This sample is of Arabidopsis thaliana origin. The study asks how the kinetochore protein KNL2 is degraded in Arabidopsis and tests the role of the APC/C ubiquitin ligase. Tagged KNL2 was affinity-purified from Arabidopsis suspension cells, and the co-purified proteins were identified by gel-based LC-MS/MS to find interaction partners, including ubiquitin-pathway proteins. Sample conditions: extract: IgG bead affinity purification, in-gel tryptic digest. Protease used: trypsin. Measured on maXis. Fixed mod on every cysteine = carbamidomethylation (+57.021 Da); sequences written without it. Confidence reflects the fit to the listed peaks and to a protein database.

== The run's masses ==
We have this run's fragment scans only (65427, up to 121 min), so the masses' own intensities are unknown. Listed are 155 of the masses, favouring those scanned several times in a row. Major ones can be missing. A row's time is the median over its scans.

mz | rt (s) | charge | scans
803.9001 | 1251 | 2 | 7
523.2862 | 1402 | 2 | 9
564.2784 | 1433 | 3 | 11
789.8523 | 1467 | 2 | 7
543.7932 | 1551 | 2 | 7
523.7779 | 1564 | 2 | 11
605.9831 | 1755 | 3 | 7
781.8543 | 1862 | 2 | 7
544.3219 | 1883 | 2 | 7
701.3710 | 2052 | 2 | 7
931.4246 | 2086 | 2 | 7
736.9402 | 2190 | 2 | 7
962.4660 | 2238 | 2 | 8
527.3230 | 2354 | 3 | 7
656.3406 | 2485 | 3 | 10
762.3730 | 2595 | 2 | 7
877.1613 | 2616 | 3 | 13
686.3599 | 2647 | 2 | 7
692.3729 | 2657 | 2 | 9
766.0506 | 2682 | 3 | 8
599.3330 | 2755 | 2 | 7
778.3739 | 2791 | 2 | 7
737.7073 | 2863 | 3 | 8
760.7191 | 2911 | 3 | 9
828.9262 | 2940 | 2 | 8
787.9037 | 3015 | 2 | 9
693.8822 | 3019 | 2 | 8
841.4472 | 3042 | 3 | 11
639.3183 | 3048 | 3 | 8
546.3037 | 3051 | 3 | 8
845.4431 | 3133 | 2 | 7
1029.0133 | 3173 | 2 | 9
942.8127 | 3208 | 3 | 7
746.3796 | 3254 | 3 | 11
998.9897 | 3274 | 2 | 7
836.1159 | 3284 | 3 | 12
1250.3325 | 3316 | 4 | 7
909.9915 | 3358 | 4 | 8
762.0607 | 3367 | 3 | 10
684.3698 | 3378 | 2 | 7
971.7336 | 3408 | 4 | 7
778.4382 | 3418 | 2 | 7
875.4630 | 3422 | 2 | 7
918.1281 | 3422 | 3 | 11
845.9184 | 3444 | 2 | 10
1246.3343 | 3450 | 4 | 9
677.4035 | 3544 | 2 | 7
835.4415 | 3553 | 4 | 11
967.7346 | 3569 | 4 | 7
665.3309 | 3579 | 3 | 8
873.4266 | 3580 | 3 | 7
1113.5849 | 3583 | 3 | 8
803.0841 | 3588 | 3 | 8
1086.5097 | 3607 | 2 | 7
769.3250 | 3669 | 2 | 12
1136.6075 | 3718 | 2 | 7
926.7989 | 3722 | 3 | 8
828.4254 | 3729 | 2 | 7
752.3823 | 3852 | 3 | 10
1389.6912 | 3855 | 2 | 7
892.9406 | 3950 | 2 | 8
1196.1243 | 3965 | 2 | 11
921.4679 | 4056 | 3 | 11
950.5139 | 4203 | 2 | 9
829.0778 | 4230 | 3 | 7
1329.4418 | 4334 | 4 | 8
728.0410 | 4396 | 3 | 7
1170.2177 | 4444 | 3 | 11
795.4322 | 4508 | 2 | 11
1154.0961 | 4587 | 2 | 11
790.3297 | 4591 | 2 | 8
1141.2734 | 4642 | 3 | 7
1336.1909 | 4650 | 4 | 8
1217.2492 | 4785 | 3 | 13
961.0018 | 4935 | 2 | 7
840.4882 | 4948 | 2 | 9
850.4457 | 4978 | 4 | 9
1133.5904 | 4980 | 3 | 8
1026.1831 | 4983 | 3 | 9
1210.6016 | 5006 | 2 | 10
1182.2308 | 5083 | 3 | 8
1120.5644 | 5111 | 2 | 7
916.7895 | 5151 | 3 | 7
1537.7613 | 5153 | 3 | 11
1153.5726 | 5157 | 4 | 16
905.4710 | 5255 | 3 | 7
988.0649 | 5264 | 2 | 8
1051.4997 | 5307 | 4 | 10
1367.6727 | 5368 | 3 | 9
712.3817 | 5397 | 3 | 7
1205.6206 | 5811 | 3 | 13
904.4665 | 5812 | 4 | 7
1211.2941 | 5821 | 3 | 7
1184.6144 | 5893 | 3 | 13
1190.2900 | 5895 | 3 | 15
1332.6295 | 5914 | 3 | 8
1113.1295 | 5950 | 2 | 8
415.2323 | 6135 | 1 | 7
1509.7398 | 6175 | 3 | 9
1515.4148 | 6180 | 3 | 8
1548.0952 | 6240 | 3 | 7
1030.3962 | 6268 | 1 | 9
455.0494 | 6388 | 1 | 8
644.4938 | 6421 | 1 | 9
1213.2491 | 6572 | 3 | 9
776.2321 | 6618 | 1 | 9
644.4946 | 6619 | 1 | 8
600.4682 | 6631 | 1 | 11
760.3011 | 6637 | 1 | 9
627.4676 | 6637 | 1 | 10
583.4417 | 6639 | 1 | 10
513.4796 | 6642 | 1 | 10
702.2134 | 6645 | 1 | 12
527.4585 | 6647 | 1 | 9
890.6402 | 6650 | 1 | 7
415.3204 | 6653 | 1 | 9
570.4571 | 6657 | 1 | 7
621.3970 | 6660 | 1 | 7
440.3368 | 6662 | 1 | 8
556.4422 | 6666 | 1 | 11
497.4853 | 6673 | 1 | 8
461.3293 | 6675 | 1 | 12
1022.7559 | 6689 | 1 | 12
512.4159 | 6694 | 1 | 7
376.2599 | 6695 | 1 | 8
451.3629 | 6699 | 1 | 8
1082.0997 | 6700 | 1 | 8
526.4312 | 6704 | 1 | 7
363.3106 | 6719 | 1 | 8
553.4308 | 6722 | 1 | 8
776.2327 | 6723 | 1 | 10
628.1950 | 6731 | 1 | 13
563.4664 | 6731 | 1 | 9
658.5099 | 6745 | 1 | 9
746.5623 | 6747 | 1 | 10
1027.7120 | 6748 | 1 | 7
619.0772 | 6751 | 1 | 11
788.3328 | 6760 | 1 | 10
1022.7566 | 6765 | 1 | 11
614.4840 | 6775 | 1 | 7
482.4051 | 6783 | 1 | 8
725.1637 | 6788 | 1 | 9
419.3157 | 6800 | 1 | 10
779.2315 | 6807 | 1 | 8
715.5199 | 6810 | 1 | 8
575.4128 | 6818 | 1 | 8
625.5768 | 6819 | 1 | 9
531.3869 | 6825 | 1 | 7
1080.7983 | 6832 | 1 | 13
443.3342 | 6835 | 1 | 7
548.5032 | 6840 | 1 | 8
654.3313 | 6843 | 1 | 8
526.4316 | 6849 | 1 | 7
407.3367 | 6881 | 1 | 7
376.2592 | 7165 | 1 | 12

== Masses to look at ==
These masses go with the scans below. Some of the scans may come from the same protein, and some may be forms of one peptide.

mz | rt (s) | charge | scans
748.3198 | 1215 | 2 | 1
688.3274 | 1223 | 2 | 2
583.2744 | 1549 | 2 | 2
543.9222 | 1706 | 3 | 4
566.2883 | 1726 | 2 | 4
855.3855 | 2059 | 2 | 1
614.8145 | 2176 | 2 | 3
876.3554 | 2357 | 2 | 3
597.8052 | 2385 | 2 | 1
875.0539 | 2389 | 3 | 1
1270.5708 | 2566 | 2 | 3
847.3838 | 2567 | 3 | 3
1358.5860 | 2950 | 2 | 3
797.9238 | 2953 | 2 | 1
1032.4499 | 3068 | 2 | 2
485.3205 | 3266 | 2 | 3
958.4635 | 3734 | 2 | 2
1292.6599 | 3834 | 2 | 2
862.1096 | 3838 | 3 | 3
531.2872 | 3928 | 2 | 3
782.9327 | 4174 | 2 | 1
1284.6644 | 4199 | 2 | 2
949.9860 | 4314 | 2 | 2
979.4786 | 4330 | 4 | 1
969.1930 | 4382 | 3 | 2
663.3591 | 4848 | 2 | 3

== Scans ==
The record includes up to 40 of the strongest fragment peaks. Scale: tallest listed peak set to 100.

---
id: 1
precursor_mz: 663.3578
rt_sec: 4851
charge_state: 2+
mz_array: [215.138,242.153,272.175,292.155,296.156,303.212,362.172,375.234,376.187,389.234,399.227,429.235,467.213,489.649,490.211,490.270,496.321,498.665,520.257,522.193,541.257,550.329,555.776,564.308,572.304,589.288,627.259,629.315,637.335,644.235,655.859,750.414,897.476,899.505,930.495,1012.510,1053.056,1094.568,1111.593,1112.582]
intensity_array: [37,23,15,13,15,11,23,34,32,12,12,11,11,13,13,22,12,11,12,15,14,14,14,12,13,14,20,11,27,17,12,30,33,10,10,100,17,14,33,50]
Fragment ions: y3 375.234, y4 490.270, y5 637.335, y6 750.414, y7 897.476, y8 1012.510, y9 1111.593, b2 215.138, b4 429.235, y9-NH3 1094.568, internal VDF 362.172, internal DFL 376.187
Shortlist:
- TLVDFLFDLSR [0.99]
From: Filament-like plant protein 4 (FPP4, Q0WSY2)

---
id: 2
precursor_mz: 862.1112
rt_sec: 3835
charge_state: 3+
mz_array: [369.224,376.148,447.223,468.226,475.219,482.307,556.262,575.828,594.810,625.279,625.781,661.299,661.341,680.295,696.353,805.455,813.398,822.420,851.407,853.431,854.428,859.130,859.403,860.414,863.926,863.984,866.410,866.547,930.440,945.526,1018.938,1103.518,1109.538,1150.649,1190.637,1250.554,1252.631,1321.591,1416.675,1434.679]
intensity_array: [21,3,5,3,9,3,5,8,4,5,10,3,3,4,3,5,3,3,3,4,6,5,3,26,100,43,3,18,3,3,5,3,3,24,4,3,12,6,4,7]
Fragment ions: y3 369.224, y4 482.307, y10 1150.649, y10++ 575.828, b12 1103.518, b13 1250.554, b14 1321.591, b15 1434.679, b15-H2O 1416.675, internal PSELE 556.262
Shortlist:
- VSLGSSGEGDTIM[Oxidation]ALPSELEIIPPR [0.90]
From: Putative transcription elongation factor SPT5 homolog 1 (At4g08350, Q9STN3)

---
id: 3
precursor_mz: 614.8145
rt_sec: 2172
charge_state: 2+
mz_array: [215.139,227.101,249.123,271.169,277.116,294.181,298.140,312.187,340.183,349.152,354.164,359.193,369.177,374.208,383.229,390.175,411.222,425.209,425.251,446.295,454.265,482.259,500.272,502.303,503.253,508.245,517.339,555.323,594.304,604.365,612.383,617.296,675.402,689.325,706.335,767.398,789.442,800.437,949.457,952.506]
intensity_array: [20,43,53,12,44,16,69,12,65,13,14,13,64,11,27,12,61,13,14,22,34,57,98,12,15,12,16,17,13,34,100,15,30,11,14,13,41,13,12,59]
Fragment ions: y4 446.295, y6 604.365, y7 675.402, y8 789.442, y9 952.506, b2 277.116, a2 249.123, internal YNA 349.152, internal SASL 359.193
Shortlist:
- FEYNASASLVK [0.99]
From: hypothetical protein (At5g53310, A0A178UGH0)

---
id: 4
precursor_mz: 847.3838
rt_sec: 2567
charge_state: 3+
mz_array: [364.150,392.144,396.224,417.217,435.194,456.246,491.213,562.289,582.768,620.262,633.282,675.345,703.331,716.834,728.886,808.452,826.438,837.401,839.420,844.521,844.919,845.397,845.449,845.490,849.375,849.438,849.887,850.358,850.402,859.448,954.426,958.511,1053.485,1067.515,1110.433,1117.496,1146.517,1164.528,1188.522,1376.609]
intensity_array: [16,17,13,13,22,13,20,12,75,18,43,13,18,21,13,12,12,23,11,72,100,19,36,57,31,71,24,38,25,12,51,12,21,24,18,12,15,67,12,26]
Fragment ions: y7 703.331, y12 1164.528, y12++ 582.768, y20++ 954.426, y22++ 1053.485, b3 364.150, b4 435.194, b6 633.282, b11 1117.496, b12 1188.522, b14 1376.609, y8-NH3 849.375, y12-H2O 1146.517
Shortlist:
- AYEAPTPGSGWASTPGGSYSDAGTPR [0.90]
From: Putative transcription elongation factor SPT5 homolog 1 (At4g08350, Q9STN3)

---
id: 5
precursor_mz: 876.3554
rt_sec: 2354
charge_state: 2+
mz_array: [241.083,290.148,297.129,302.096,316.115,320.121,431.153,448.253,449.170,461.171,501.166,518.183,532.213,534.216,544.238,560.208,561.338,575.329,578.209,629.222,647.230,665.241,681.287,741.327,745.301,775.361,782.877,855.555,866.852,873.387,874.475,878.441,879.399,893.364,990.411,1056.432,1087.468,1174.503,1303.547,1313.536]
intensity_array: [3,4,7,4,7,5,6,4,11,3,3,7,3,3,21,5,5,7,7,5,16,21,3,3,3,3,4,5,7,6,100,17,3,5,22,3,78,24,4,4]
Fragment ions: y2 290.148, y4 534.216, y5 681.287, y7 893.364, y8 990.411, y9 1087.468, y9++ 544.238, y10 1174.503, y11 1303.547, y13++ 745.301, b3 320.121, b4 449.170, b5 578.209, b6 665.241, b4-H2O 431.153, b6-H2O 647.230, internal DGE 302.096, internal GEE 316.115
Shortlist:
- FDGEESPPPDFDEDR [0.99]
From: hypothetical protein (At5g53310, A0A178UGH0)

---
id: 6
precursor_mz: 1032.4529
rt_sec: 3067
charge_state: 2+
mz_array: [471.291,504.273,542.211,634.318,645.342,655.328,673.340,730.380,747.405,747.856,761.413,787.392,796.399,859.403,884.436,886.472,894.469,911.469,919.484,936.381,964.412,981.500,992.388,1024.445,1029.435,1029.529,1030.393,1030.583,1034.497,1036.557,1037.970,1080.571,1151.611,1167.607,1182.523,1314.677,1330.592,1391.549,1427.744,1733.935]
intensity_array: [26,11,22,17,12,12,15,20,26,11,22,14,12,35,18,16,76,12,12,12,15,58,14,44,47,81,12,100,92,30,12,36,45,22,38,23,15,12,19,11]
Fragment ions: y15 1391.549, b6 673.340, b6-H2O 655.328, a6 645.342
Shortlist:
- TDLETLPDSGN[Deamidated]GGSNESVAAE [0.45]
- TDLETLPDSGNGGSN[Deamidated]ESVAAE [0.10]
From: Uncharacterized protein (At2g22795, F4IKG5), if the peptide is right

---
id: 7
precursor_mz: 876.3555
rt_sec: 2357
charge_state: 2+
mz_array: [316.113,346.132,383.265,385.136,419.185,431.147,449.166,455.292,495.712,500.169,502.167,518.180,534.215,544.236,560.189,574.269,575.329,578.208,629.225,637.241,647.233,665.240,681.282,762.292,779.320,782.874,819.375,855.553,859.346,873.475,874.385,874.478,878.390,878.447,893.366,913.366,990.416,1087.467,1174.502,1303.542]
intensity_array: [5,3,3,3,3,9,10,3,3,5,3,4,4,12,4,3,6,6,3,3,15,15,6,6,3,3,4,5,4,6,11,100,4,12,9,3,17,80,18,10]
The same precursor as scan 5 and at about the same time. Recurring here: that scan's y4, y5, y7, y8, y9, y9++, y10 and y11.
Fragment ions: y3 419.185, y4 534.215, y5 681.282, y7 893.366, y8 990.416, y8++ 495.712, y9 1087.467, y9++ 544.236, y10 1174.502, y11 1303.542, b4 449.166, b5 578.208, b6 665.240, b7 762.292, b8 859.346, b6-H2O 647.233, a6 637.241, internal GEE 316.113
Shortlist:
- FDGEESPPPDFDEDR [0.99]
From: hypothetical protein (At5g53310, A0A178UGH0)

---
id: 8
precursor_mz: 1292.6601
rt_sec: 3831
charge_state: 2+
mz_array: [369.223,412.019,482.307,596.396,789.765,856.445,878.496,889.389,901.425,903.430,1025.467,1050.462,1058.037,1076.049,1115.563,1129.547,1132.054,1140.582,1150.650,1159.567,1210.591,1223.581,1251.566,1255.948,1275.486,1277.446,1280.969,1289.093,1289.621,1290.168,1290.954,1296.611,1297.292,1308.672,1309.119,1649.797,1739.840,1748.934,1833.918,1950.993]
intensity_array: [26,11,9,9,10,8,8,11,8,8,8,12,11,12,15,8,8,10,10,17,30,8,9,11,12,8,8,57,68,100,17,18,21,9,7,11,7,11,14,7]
The same neutral mass as scan 2, in a different charge state and at about the same time. The peaks in common include scan 2's y3, y4 and y10.
Fragment ions: y3 369.223, y4 482.307, y10 1150.650, b10 889.389
Shortlist:
- VSLGSSGEGDTIM[Oxidation]ALPSELEIIPPR [0.60]
From: Putative transcription elongation factor SPT5 homolog 1 (At4g08350, Q9STN3), if the peptide is right

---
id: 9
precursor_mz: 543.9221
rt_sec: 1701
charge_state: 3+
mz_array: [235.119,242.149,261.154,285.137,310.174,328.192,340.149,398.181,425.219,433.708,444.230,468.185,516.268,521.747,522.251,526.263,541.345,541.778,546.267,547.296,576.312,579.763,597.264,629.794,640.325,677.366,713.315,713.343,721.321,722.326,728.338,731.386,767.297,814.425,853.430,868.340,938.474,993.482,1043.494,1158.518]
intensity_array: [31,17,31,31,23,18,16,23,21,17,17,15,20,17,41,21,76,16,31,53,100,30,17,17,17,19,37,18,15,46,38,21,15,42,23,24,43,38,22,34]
Fragment ions: y3 261.154, y6 576.312, y7 677.366, y8 814.425, y11 1043.494, y11++ 522.251, y12 1158.518, y12++ 579.763, y15++ 722.326, y15-H2O++ 713.315
Shortlist:
- SVGEVDGGDHTPFAGGK [0.90]
From: hypothetical protein (At5g53310, A0A178UGH0)

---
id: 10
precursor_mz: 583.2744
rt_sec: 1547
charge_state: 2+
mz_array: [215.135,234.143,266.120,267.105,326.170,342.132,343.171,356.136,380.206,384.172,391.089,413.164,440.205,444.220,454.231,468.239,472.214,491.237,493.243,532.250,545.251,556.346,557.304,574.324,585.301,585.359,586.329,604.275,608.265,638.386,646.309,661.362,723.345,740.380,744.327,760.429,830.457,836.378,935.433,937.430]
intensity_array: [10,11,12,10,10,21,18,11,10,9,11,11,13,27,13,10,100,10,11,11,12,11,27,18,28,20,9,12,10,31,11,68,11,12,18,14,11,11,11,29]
Fragment ions: y2 234.143, y4 493.243, y5 608.265, y7 836.378, y8 937.430
Shortlist:
- VETLDDCVSK [0.90]
From: Protein PHOX3 (PHOX3, F4K487)

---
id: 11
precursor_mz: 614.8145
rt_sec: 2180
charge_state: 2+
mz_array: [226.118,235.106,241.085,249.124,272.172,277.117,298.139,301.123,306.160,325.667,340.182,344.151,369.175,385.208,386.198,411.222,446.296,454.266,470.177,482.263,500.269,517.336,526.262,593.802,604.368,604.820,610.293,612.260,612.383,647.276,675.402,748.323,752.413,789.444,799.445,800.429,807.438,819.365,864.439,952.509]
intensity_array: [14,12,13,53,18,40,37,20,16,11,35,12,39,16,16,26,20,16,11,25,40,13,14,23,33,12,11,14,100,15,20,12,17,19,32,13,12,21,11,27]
Same precursor as scan 3 and at about the same time. Shared peaks include scan 3's b2, y4, y6, y7, y8 and y9.
Fragment ions: y4 446.296, y5 517.336, y6 604.368, y7 675.402, y8 789.444, y9 952.509, b2 277.117, a2 249.124
Shortlist:
- FEYNASASLVK [0.99]
From: hypothetical protein (At5g53310, A0A178UGH0)

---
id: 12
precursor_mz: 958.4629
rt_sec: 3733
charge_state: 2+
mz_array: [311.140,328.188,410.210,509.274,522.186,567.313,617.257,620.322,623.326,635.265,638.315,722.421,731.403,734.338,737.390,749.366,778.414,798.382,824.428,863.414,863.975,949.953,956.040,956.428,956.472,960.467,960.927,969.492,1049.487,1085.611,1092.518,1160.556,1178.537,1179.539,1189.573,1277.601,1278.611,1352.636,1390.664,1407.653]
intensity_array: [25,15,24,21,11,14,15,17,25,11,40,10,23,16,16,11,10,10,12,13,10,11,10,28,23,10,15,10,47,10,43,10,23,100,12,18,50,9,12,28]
Fragment ions: y5 623.326, y9 1092.518, y10 1179.539, y11 1278.611, y12 1407.653, b2 311.140, b3 410.210, b4 509.274, b5 638.315, b6 737.390, b7 824.428, b12 1390.664, b10-H2O 1160.556, precursor-NH3++ 949.953, internal VVE 328.188
Shortlist:
- FYVVEVSPEQDPFFGR [0.99]
From: Protein PHOX3 (PHOX3, F4K487)

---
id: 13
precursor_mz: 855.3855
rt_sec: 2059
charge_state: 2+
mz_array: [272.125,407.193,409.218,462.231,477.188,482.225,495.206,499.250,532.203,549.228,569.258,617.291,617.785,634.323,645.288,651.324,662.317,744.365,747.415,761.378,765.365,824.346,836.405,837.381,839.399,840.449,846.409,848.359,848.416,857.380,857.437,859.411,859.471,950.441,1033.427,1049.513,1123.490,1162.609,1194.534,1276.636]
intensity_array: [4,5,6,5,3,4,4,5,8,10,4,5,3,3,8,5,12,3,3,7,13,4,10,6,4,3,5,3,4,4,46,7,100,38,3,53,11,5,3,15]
Fragment ions: y10 1123.490, y11 1194.534, b10 1033.427, y8-NH3 859.411, b6-NH3 569.258
Shortlist:
- AESNLASCEADLEATK selected as M+1 [0.55]
- AESN[Deamidated]LASCEADLEATK [0.05]
The 1 Da shift has two readings: isotope or deamidation.
From: Filament-like plant protein 4 (FPP4, Q0WSY2), if the peptide is right

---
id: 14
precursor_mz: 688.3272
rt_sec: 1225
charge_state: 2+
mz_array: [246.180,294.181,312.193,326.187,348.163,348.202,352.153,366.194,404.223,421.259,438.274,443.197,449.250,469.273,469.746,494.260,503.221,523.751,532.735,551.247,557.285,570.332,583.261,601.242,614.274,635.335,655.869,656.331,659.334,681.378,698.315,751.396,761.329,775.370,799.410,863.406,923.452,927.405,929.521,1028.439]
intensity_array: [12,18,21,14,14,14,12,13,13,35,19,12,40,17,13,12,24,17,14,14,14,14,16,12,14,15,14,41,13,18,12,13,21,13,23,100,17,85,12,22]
Fragment ions: y7 927.405, y8++ 532.735, b3 312.193, b4 449.250, y4-NH3 503.221, y7-CH4SO 863.406, b3-H2O 294.181, a4 421.259, precursor-CH4SO++ 656.331, internal PLH 348.202
Shortlist:
- TPLHPYM[Oxidation]TPM[Oxidation]R [0.60]
From: Putative transcription elongation factor SPT5 homolog 1 (At4g08350, Q9STN3), if the peptide is right

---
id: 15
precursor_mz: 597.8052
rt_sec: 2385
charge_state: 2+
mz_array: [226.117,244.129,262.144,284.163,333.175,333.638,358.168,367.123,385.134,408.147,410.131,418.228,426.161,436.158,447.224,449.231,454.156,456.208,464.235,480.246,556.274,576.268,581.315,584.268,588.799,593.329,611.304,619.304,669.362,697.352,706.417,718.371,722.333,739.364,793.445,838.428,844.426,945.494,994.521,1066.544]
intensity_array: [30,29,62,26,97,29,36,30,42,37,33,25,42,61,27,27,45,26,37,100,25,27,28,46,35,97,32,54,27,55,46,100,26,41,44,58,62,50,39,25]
Fragment ions: y2 262.144, y3 333.175, y4 480.246, y5 593.329, y6 706.417, y7 793.445, y10 1066.544, y2-H2O 244.129, b4-NH3 385.134, b6-H2O 584.268, b7-H2O 697.352, b8-H2O 844.426, precursor-H2O++ 588.799, internal LFAD 447.224
Shortlist:
- QGDTSILFADK [0.99]
From: hypothetical protein (At5g53310, A0A178UGH0)
Another precursor seems to contribute: SLGVVQFDTTK, charge 2, m/z 597.82; its peaks: y4 464.235, y5 611.304, y6 739.364, y7 838.428, y9 994.521

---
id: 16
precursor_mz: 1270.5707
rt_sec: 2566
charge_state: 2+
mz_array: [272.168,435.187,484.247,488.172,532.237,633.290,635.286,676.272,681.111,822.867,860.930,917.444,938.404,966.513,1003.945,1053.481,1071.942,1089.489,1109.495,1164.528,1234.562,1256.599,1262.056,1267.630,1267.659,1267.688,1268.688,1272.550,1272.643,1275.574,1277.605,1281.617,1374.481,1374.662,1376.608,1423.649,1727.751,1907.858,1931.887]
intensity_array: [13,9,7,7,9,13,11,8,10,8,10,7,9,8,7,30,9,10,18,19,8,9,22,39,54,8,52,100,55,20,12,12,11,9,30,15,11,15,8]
Same neutral mass as scan 4, in a different charge state and at about the same time. Recurring here: that scan's b4, b6, b14, y12 and y22++.
Fragment ions: y2 272.168, y12 1164.528, y15 1423.649, y20 1907.858, y22++ 1053.481, b4 435.187, b5 532.237, b6 633.290, b13 1275.574, b14 1376.608, y5-NH3 484.247, precursor-NH3++ 1262.056
Shortlist:
- AYEAPTPGSGWASTPGGSYSDAGTPR [0.90]
From: Putative transcription elongation factor SPT5 homolog 1 (At4g08350, Q9STN3)

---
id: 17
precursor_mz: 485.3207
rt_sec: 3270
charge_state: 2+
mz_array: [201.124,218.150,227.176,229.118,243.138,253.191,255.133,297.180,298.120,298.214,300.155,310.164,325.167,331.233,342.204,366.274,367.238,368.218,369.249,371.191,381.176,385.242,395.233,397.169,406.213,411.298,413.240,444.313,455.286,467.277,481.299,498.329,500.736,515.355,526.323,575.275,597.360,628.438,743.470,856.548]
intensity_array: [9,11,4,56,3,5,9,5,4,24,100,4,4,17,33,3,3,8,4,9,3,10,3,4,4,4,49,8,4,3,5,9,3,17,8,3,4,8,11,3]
Fragment ions: y2 218.150, y3 331.233, y4 444.313, y5 515.355, y6 628.438, y7 743.470, y8 856.548, b2 227.176, b3 342.204, b4 455.286, b5 526.323, y2-NH3 201.124, y5-NH3 498.329, internal LAL 298.214, internal DLA 300.155, internal ALLA 369.249, internal LALL 411.298, internal LDLA 413.240
Shortlist:
- ILDLALLAK [0.99]
From: Putative transcription elongation factor SPT5 homolog 1 (At4g08350, Q9STN3)

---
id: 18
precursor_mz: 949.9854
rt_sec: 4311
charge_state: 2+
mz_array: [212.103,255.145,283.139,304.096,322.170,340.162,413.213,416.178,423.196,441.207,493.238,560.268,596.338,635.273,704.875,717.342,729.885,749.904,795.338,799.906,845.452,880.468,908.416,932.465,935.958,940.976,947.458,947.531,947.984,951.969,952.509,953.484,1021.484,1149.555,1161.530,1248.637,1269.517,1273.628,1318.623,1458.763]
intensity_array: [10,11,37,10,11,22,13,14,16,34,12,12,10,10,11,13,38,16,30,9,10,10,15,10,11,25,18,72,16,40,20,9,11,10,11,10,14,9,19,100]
Fragment ions: -
Shortlist: not identified

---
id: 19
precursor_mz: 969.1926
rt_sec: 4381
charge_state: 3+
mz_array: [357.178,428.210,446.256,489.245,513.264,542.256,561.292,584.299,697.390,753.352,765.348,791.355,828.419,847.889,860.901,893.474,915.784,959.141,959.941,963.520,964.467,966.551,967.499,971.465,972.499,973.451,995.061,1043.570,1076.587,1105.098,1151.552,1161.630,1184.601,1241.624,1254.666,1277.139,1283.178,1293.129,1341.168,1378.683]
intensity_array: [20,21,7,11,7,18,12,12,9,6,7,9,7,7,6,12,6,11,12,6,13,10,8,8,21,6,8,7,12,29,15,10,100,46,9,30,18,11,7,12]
Fragment ions: y4 446.256, y18++ 966.551, y19++ 995.061, y20++ 1076.587, y21++ 1105.098, y22++ 1161.630, y24++ 1254.666, y25++ 1283.178, b5 513.264, b6 584.299, b7 697.390, precursor-NH3+++ 963.520, internal LGDA 357.178
Shortlist:
- NILGDALGYGPQLSEHIILDAGLVPTTK [0.90]
From: hypothetical protein (AT9943_LOCUS21765, A0A7G2FJE9)

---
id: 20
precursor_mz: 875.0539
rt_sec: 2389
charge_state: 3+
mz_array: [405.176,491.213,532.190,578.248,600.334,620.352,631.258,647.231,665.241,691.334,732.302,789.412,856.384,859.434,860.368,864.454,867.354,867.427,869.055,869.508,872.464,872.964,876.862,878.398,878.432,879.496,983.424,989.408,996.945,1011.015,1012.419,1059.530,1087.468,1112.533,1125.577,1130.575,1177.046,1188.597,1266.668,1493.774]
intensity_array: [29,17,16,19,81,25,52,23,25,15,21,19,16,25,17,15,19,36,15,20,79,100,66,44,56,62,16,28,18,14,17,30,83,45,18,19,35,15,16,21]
Fragment ions: y5 600.334, y10 1130.575, y18++ 996.945, b5 532.190, b6 631.258, b7 732.302, b8 860.368, b9 989.408, precursor-H2O+++ 869.055
Shortlist:
- N[Deamidated]GETEVTQEQSDSSSDTNLPQEVK [0.80]
From: Uncharacterized protein (At2g22795, F4IKG5), if the peptide is right

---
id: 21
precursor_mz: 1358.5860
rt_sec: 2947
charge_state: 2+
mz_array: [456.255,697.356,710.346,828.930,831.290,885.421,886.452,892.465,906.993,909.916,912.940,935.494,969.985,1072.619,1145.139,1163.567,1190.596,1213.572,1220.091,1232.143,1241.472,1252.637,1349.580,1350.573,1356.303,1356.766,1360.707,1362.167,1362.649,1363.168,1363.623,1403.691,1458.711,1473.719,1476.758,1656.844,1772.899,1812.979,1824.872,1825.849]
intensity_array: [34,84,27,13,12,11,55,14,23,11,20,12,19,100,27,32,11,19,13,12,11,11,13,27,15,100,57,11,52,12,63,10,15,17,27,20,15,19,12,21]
Fragment ions: y4 456.255, y7 697.356, y11 1213.572, y14 1458.711, b7 831.290, b11-NH3 1241.472, precursor-H2O++ 1349.580
Shortlist:
- DNWEDGNPGSWGTSPQYQPGSPPSR [0.60]
From: Putative transcription elongation factor SPT5 homolog 1 (At4g08350, Q9STN3), if the peptide is right

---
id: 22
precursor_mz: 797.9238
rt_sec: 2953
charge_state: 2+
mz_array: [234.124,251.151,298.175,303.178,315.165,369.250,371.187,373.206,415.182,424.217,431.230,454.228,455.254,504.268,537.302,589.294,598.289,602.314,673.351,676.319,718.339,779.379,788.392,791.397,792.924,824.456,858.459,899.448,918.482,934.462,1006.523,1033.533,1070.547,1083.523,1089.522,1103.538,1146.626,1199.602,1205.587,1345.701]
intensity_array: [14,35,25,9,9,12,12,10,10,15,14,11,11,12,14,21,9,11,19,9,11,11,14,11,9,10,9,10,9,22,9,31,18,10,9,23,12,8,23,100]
Fragment ions: y3 373.206, y8 934.462, y9 1033.533, y10 1146.626, b4-H2O 431.230, b8-H2O 858.459
Shortlist:
- ISTFLVTNAQFPEK [0.90]
From: S-adenosyl-L-methionine-dependent tRNA 4-demethylwyosine synthase (TYW1, Q8RXN5)

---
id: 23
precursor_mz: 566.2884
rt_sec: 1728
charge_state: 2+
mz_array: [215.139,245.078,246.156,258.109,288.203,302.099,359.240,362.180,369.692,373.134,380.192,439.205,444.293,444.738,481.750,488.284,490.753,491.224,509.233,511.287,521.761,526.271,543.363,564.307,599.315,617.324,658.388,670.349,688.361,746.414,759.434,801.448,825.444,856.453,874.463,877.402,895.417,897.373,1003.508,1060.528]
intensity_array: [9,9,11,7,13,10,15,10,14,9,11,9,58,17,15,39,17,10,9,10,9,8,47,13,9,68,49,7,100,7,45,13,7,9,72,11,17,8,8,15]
Fragment ions: y2 288.203, y4 444.293, y5 543.363, y6 658.388, y7 759.434, y8 874.463, y9 1003.508, y10 1060.528, b3 258.109, b4 373.134, y8-H2O 856.453, y10-H2O++ 521.761, internal ED 245.078, internal GED 302.099
Shortlist:
- AGEDTDVGVIR [0.99]
From: Putative transcription elongation factor SPT5 homolog 1 (At4g08350, Q9STN3)

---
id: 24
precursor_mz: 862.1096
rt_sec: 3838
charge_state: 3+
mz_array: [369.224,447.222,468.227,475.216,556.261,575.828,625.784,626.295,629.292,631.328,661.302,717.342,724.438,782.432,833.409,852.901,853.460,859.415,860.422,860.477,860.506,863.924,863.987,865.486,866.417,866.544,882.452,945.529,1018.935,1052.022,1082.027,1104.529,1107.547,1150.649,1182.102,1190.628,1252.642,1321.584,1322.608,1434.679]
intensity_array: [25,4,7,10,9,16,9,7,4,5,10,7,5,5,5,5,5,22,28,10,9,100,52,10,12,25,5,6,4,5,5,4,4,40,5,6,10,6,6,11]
The same precursor as scan 2 and at about the same time. Recurring here: scan 2's b14, b15, y3, y10 and y10++.
Fragment ions: y3 369.224, y6 724.438, y10 1150.649, y10++ 575.828, b8 717.342, b14 1321.584, b15 1434.679, internal PSELE 556.261
Shortlist:
- VSLGSSGEGDTIM[Oxidation]ALPSELEIIPPR [0.60]
From: Putative transcription elongation factor SPT5 homolog 1 (At4g08350, Q9STN3), if the peptide is right

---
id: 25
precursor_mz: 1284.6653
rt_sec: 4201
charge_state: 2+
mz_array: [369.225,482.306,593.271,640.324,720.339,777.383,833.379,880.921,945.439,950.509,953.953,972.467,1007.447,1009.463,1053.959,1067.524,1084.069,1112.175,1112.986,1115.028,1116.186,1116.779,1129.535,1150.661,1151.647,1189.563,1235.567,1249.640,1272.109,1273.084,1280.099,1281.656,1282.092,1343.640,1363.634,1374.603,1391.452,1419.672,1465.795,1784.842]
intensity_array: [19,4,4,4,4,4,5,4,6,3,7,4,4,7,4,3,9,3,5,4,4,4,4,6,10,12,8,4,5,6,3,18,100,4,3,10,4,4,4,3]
Compared with scan 2, this peptide measures about 16.00 Da lighter. Shared peaks include scan 2's y3, y4 and y10.
Fragment ions: y3 369.225, y4 482.306, y10 1150.661, y13 1465.795
Shortlist:
- VSLGSSGEGDTIMALPSELEIIPPR [0.60]
From: Putative transcription elongation factor SPT5 homolog 1 (At4g08350, Q9STN3), if the peptide is right

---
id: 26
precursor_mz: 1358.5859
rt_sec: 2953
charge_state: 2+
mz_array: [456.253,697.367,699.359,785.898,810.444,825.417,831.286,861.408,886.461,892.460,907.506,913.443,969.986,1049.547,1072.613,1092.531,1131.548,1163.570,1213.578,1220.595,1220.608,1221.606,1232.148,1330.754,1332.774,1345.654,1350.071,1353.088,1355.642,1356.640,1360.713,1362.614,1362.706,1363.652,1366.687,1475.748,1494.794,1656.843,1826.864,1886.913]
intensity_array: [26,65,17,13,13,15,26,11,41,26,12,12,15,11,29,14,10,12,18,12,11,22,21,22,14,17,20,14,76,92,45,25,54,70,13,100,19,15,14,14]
Fragment ions: y4 456.253, y7 697.367, y8 825.417, y11 1213.578, b7 831.286, precursor-NH3++ 1350.071
Shortlist:
- DNWEDGNPGSWGTSPQYQPGSPPSR [0.60]
From: Putative transcription elongation factor SPT5 homolog 1 (At4g08350, Q9STN3), if the peptide is right

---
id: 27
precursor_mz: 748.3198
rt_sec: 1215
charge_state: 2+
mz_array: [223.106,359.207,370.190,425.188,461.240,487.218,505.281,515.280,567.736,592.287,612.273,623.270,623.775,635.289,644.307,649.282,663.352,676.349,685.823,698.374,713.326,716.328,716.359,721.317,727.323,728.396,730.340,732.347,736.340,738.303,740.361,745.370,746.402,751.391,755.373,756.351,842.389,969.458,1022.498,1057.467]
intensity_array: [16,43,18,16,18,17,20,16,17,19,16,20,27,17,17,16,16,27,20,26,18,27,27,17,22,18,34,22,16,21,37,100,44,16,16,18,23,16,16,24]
Fragment ions: y3 359.207, y6 740.361, y9 1057.467, y11++ 623.270, y6-CH4SO 676.349, a2 223.106, y11++ iso1 623.775
Shortlist:
- YSMGSETPM[Oxidation]HPSR [0.90]
From: Putative transcription elongation factor SPT5 homolog 1 (At4g08350, Q9STN3)

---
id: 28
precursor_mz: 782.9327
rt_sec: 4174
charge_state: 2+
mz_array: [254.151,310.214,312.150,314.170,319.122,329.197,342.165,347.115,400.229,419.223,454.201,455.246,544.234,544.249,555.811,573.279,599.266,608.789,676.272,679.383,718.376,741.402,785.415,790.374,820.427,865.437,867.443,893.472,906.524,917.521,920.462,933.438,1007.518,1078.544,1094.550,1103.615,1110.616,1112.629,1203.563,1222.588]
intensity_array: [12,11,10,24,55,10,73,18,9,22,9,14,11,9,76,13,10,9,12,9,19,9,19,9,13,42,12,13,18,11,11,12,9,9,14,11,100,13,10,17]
Fragment ions: y11 1110.616, y11++ 555.811, b3 342.165, b4 455.246, y8-H2O 785.415, a3 314.170
Shortlist:
- [Acetyl]-ADLLPPLTAAQVDAK [0.30]
From: Mitochondrial import receptor subunit TOM40-1 (TOM40-1, Q9LHE5), if the peptide is right

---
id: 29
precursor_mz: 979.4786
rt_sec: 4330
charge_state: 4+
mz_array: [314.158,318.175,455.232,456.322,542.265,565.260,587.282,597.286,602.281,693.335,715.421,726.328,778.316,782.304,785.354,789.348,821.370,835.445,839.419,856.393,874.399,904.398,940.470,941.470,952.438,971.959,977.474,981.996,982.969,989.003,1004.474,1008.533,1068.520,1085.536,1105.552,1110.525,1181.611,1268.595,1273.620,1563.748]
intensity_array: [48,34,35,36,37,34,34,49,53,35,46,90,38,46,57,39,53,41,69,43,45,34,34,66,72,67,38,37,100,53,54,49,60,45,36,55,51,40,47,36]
Fragment ions: -
Shortlist: no peptide assigned
Several fragments fit a peptide of similar m/z: AAASTDDFLQTLEDFTSK, charge 2, m/z 980.46; its peaks: y5 597.286, y6 726.328, y7 839.419, y9 1068.520, y10 1181.611

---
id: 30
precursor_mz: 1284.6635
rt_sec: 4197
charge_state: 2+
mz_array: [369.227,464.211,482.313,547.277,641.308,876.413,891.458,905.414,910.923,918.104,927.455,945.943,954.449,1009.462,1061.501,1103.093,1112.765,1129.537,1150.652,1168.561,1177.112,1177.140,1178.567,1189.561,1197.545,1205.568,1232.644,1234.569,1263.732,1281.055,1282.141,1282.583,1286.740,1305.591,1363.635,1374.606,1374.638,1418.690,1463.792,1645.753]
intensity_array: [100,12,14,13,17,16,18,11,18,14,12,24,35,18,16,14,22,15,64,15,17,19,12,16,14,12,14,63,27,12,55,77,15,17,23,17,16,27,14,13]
Relative to scan 2, the neutral mass is about 16.00 Da lighter. Recurring here: that scan's y3, y4 and y10. Moved by the same mass: that scan's b13 to 1234.569, b14 to 1305.591, b15 to 1418.690.
Fragment ions: y3 369.227, y4 482.313, y10 1150.652, y11 1263.732, b13 1234.569, b14 1305.591, b15 1418.690
Shortlist:
- VSLGSSGEGDTIMALPSELEIIPPR [0.60]
From: Putative transcription elongation factor SPT5 homolog 1 (At4g08350, Q9STN3), if the peptide is right

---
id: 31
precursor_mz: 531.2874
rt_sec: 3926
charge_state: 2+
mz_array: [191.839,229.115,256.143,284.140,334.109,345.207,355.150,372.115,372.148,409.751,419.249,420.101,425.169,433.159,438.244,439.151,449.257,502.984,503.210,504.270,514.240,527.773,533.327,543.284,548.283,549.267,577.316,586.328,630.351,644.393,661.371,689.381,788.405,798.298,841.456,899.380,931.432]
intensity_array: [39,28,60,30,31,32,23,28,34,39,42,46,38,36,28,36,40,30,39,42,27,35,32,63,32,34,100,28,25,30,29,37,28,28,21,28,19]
Fragment ions: -
Shortlist: unidentified

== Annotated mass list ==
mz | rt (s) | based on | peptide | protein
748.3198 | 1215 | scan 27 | YSMGSETPM[Oxidation]HPSR | At4g08350
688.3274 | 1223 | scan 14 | TPLHPYM[Oxidation]TPM[Oxidation]R (uncertain) | At4g08350, if the peptide is right
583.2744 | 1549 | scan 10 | VETLDDCVSK | PHOX3
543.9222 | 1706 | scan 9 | SVGEVDGGDHTPFAGGK | hypothetical protein (A0A178UGH0)
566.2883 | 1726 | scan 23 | AGEDTDVGVIR | At4g08350
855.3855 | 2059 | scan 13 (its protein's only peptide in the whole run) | AESNLASCEADLEATK selected as M+1 (uncertain) | FPP4, if the peptide is right (rests on one peptide)
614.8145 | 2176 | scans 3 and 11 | FEYNASASLVK | hypothetical protein (A0A178UGH0)
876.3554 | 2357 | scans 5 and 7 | FDGEESPPPDFDEDR | hypothetical protein (A0A178UGH0)
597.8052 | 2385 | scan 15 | QGDTSILFADK | hypothetical protein (A0A178UGH0)
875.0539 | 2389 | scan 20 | N[Deamidated]GETEVTQEQSDSSSDTNLPQEVK (uncertain) | Uncharacterized protein (F4IKG5), if the peptide is right
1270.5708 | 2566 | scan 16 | AYEAPTPGSGWASTPGGSYSDAGTPR | At4g08350
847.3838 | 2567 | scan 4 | AYEAPTPGSGWASTPGGSYSDAGTPR | At4g08350
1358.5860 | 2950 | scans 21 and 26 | DNWEDGNPGSWGTSPQYQPGSPPSR (uncertain) | At4g08350, if the peptide is right
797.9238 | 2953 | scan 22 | ISTFLVTNAQFPEK | TYW1
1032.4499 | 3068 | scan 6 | TDLETLPDSGN[Deamidated]GGSNESVAAE (only a guess) | Uncharacterized protein (F4IKG5), if the peptide is right
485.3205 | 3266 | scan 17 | ILDLALLAK | At4g08350
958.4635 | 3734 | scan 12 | FYVVEVSPEQDPFFGR | PHOX3
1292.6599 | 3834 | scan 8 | VSLGSSGEGDTIM[Oxidation]ALPSELEIIPPR (uncertain) | At4g08350, if the peptide is right
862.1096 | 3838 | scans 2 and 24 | VSLGSSGEGDTIM[Oxidation]ALPSELEIIPPR | At4g08350
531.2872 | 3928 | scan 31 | unassigned | -
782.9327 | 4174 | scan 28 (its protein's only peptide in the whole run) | [Acetyl]-ADLLPPLTAAQVDAK (only a guess) | TOM40-1, if the peptide is right (rests on one peptide)
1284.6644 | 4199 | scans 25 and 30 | VSLGSSGEGDTIMALPSELEIIPPR (uncertain) | At4g08350, if the peptide is right
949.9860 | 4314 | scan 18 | unassigned | -
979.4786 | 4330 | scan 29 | unassigned | -
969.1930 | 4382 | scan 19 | NILGDALGYGPQLSEHIILDAGLVPTTK | hypothetical protein (A0A7G2FJE9)
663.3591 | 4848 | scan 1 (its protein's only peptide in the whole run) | TLVDFLFDLSR | FPP4 (rests on one peptide)

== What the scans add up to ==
- Scans 2, 4, 16, 17, 23 and 27: 5 peptides of Putative transcription elongation factor SPT5 homolog 1 (At4g08350, Q9STN3). These scans cover residues 772-784, 851-876, 947-957, 966-990 and 1029-1037 of its 1041 residues. Scans 8, 14, 21, 24, 25, 26 and 30 may belong here too.
- Scans 3, 5, 7, 9, 11 and 15: 4 peptides of hypothetical protein (At5g53310, A0A178UGH0). These scans cover residues 12-43, 74-84 and 182-192 of its 210 residues.
- Scans 10 and 12: 2 peptides of Protein PHOX3 (PHOX3, F4K487). These scans cover residues 26-35 and 433-448 of its 809 residues.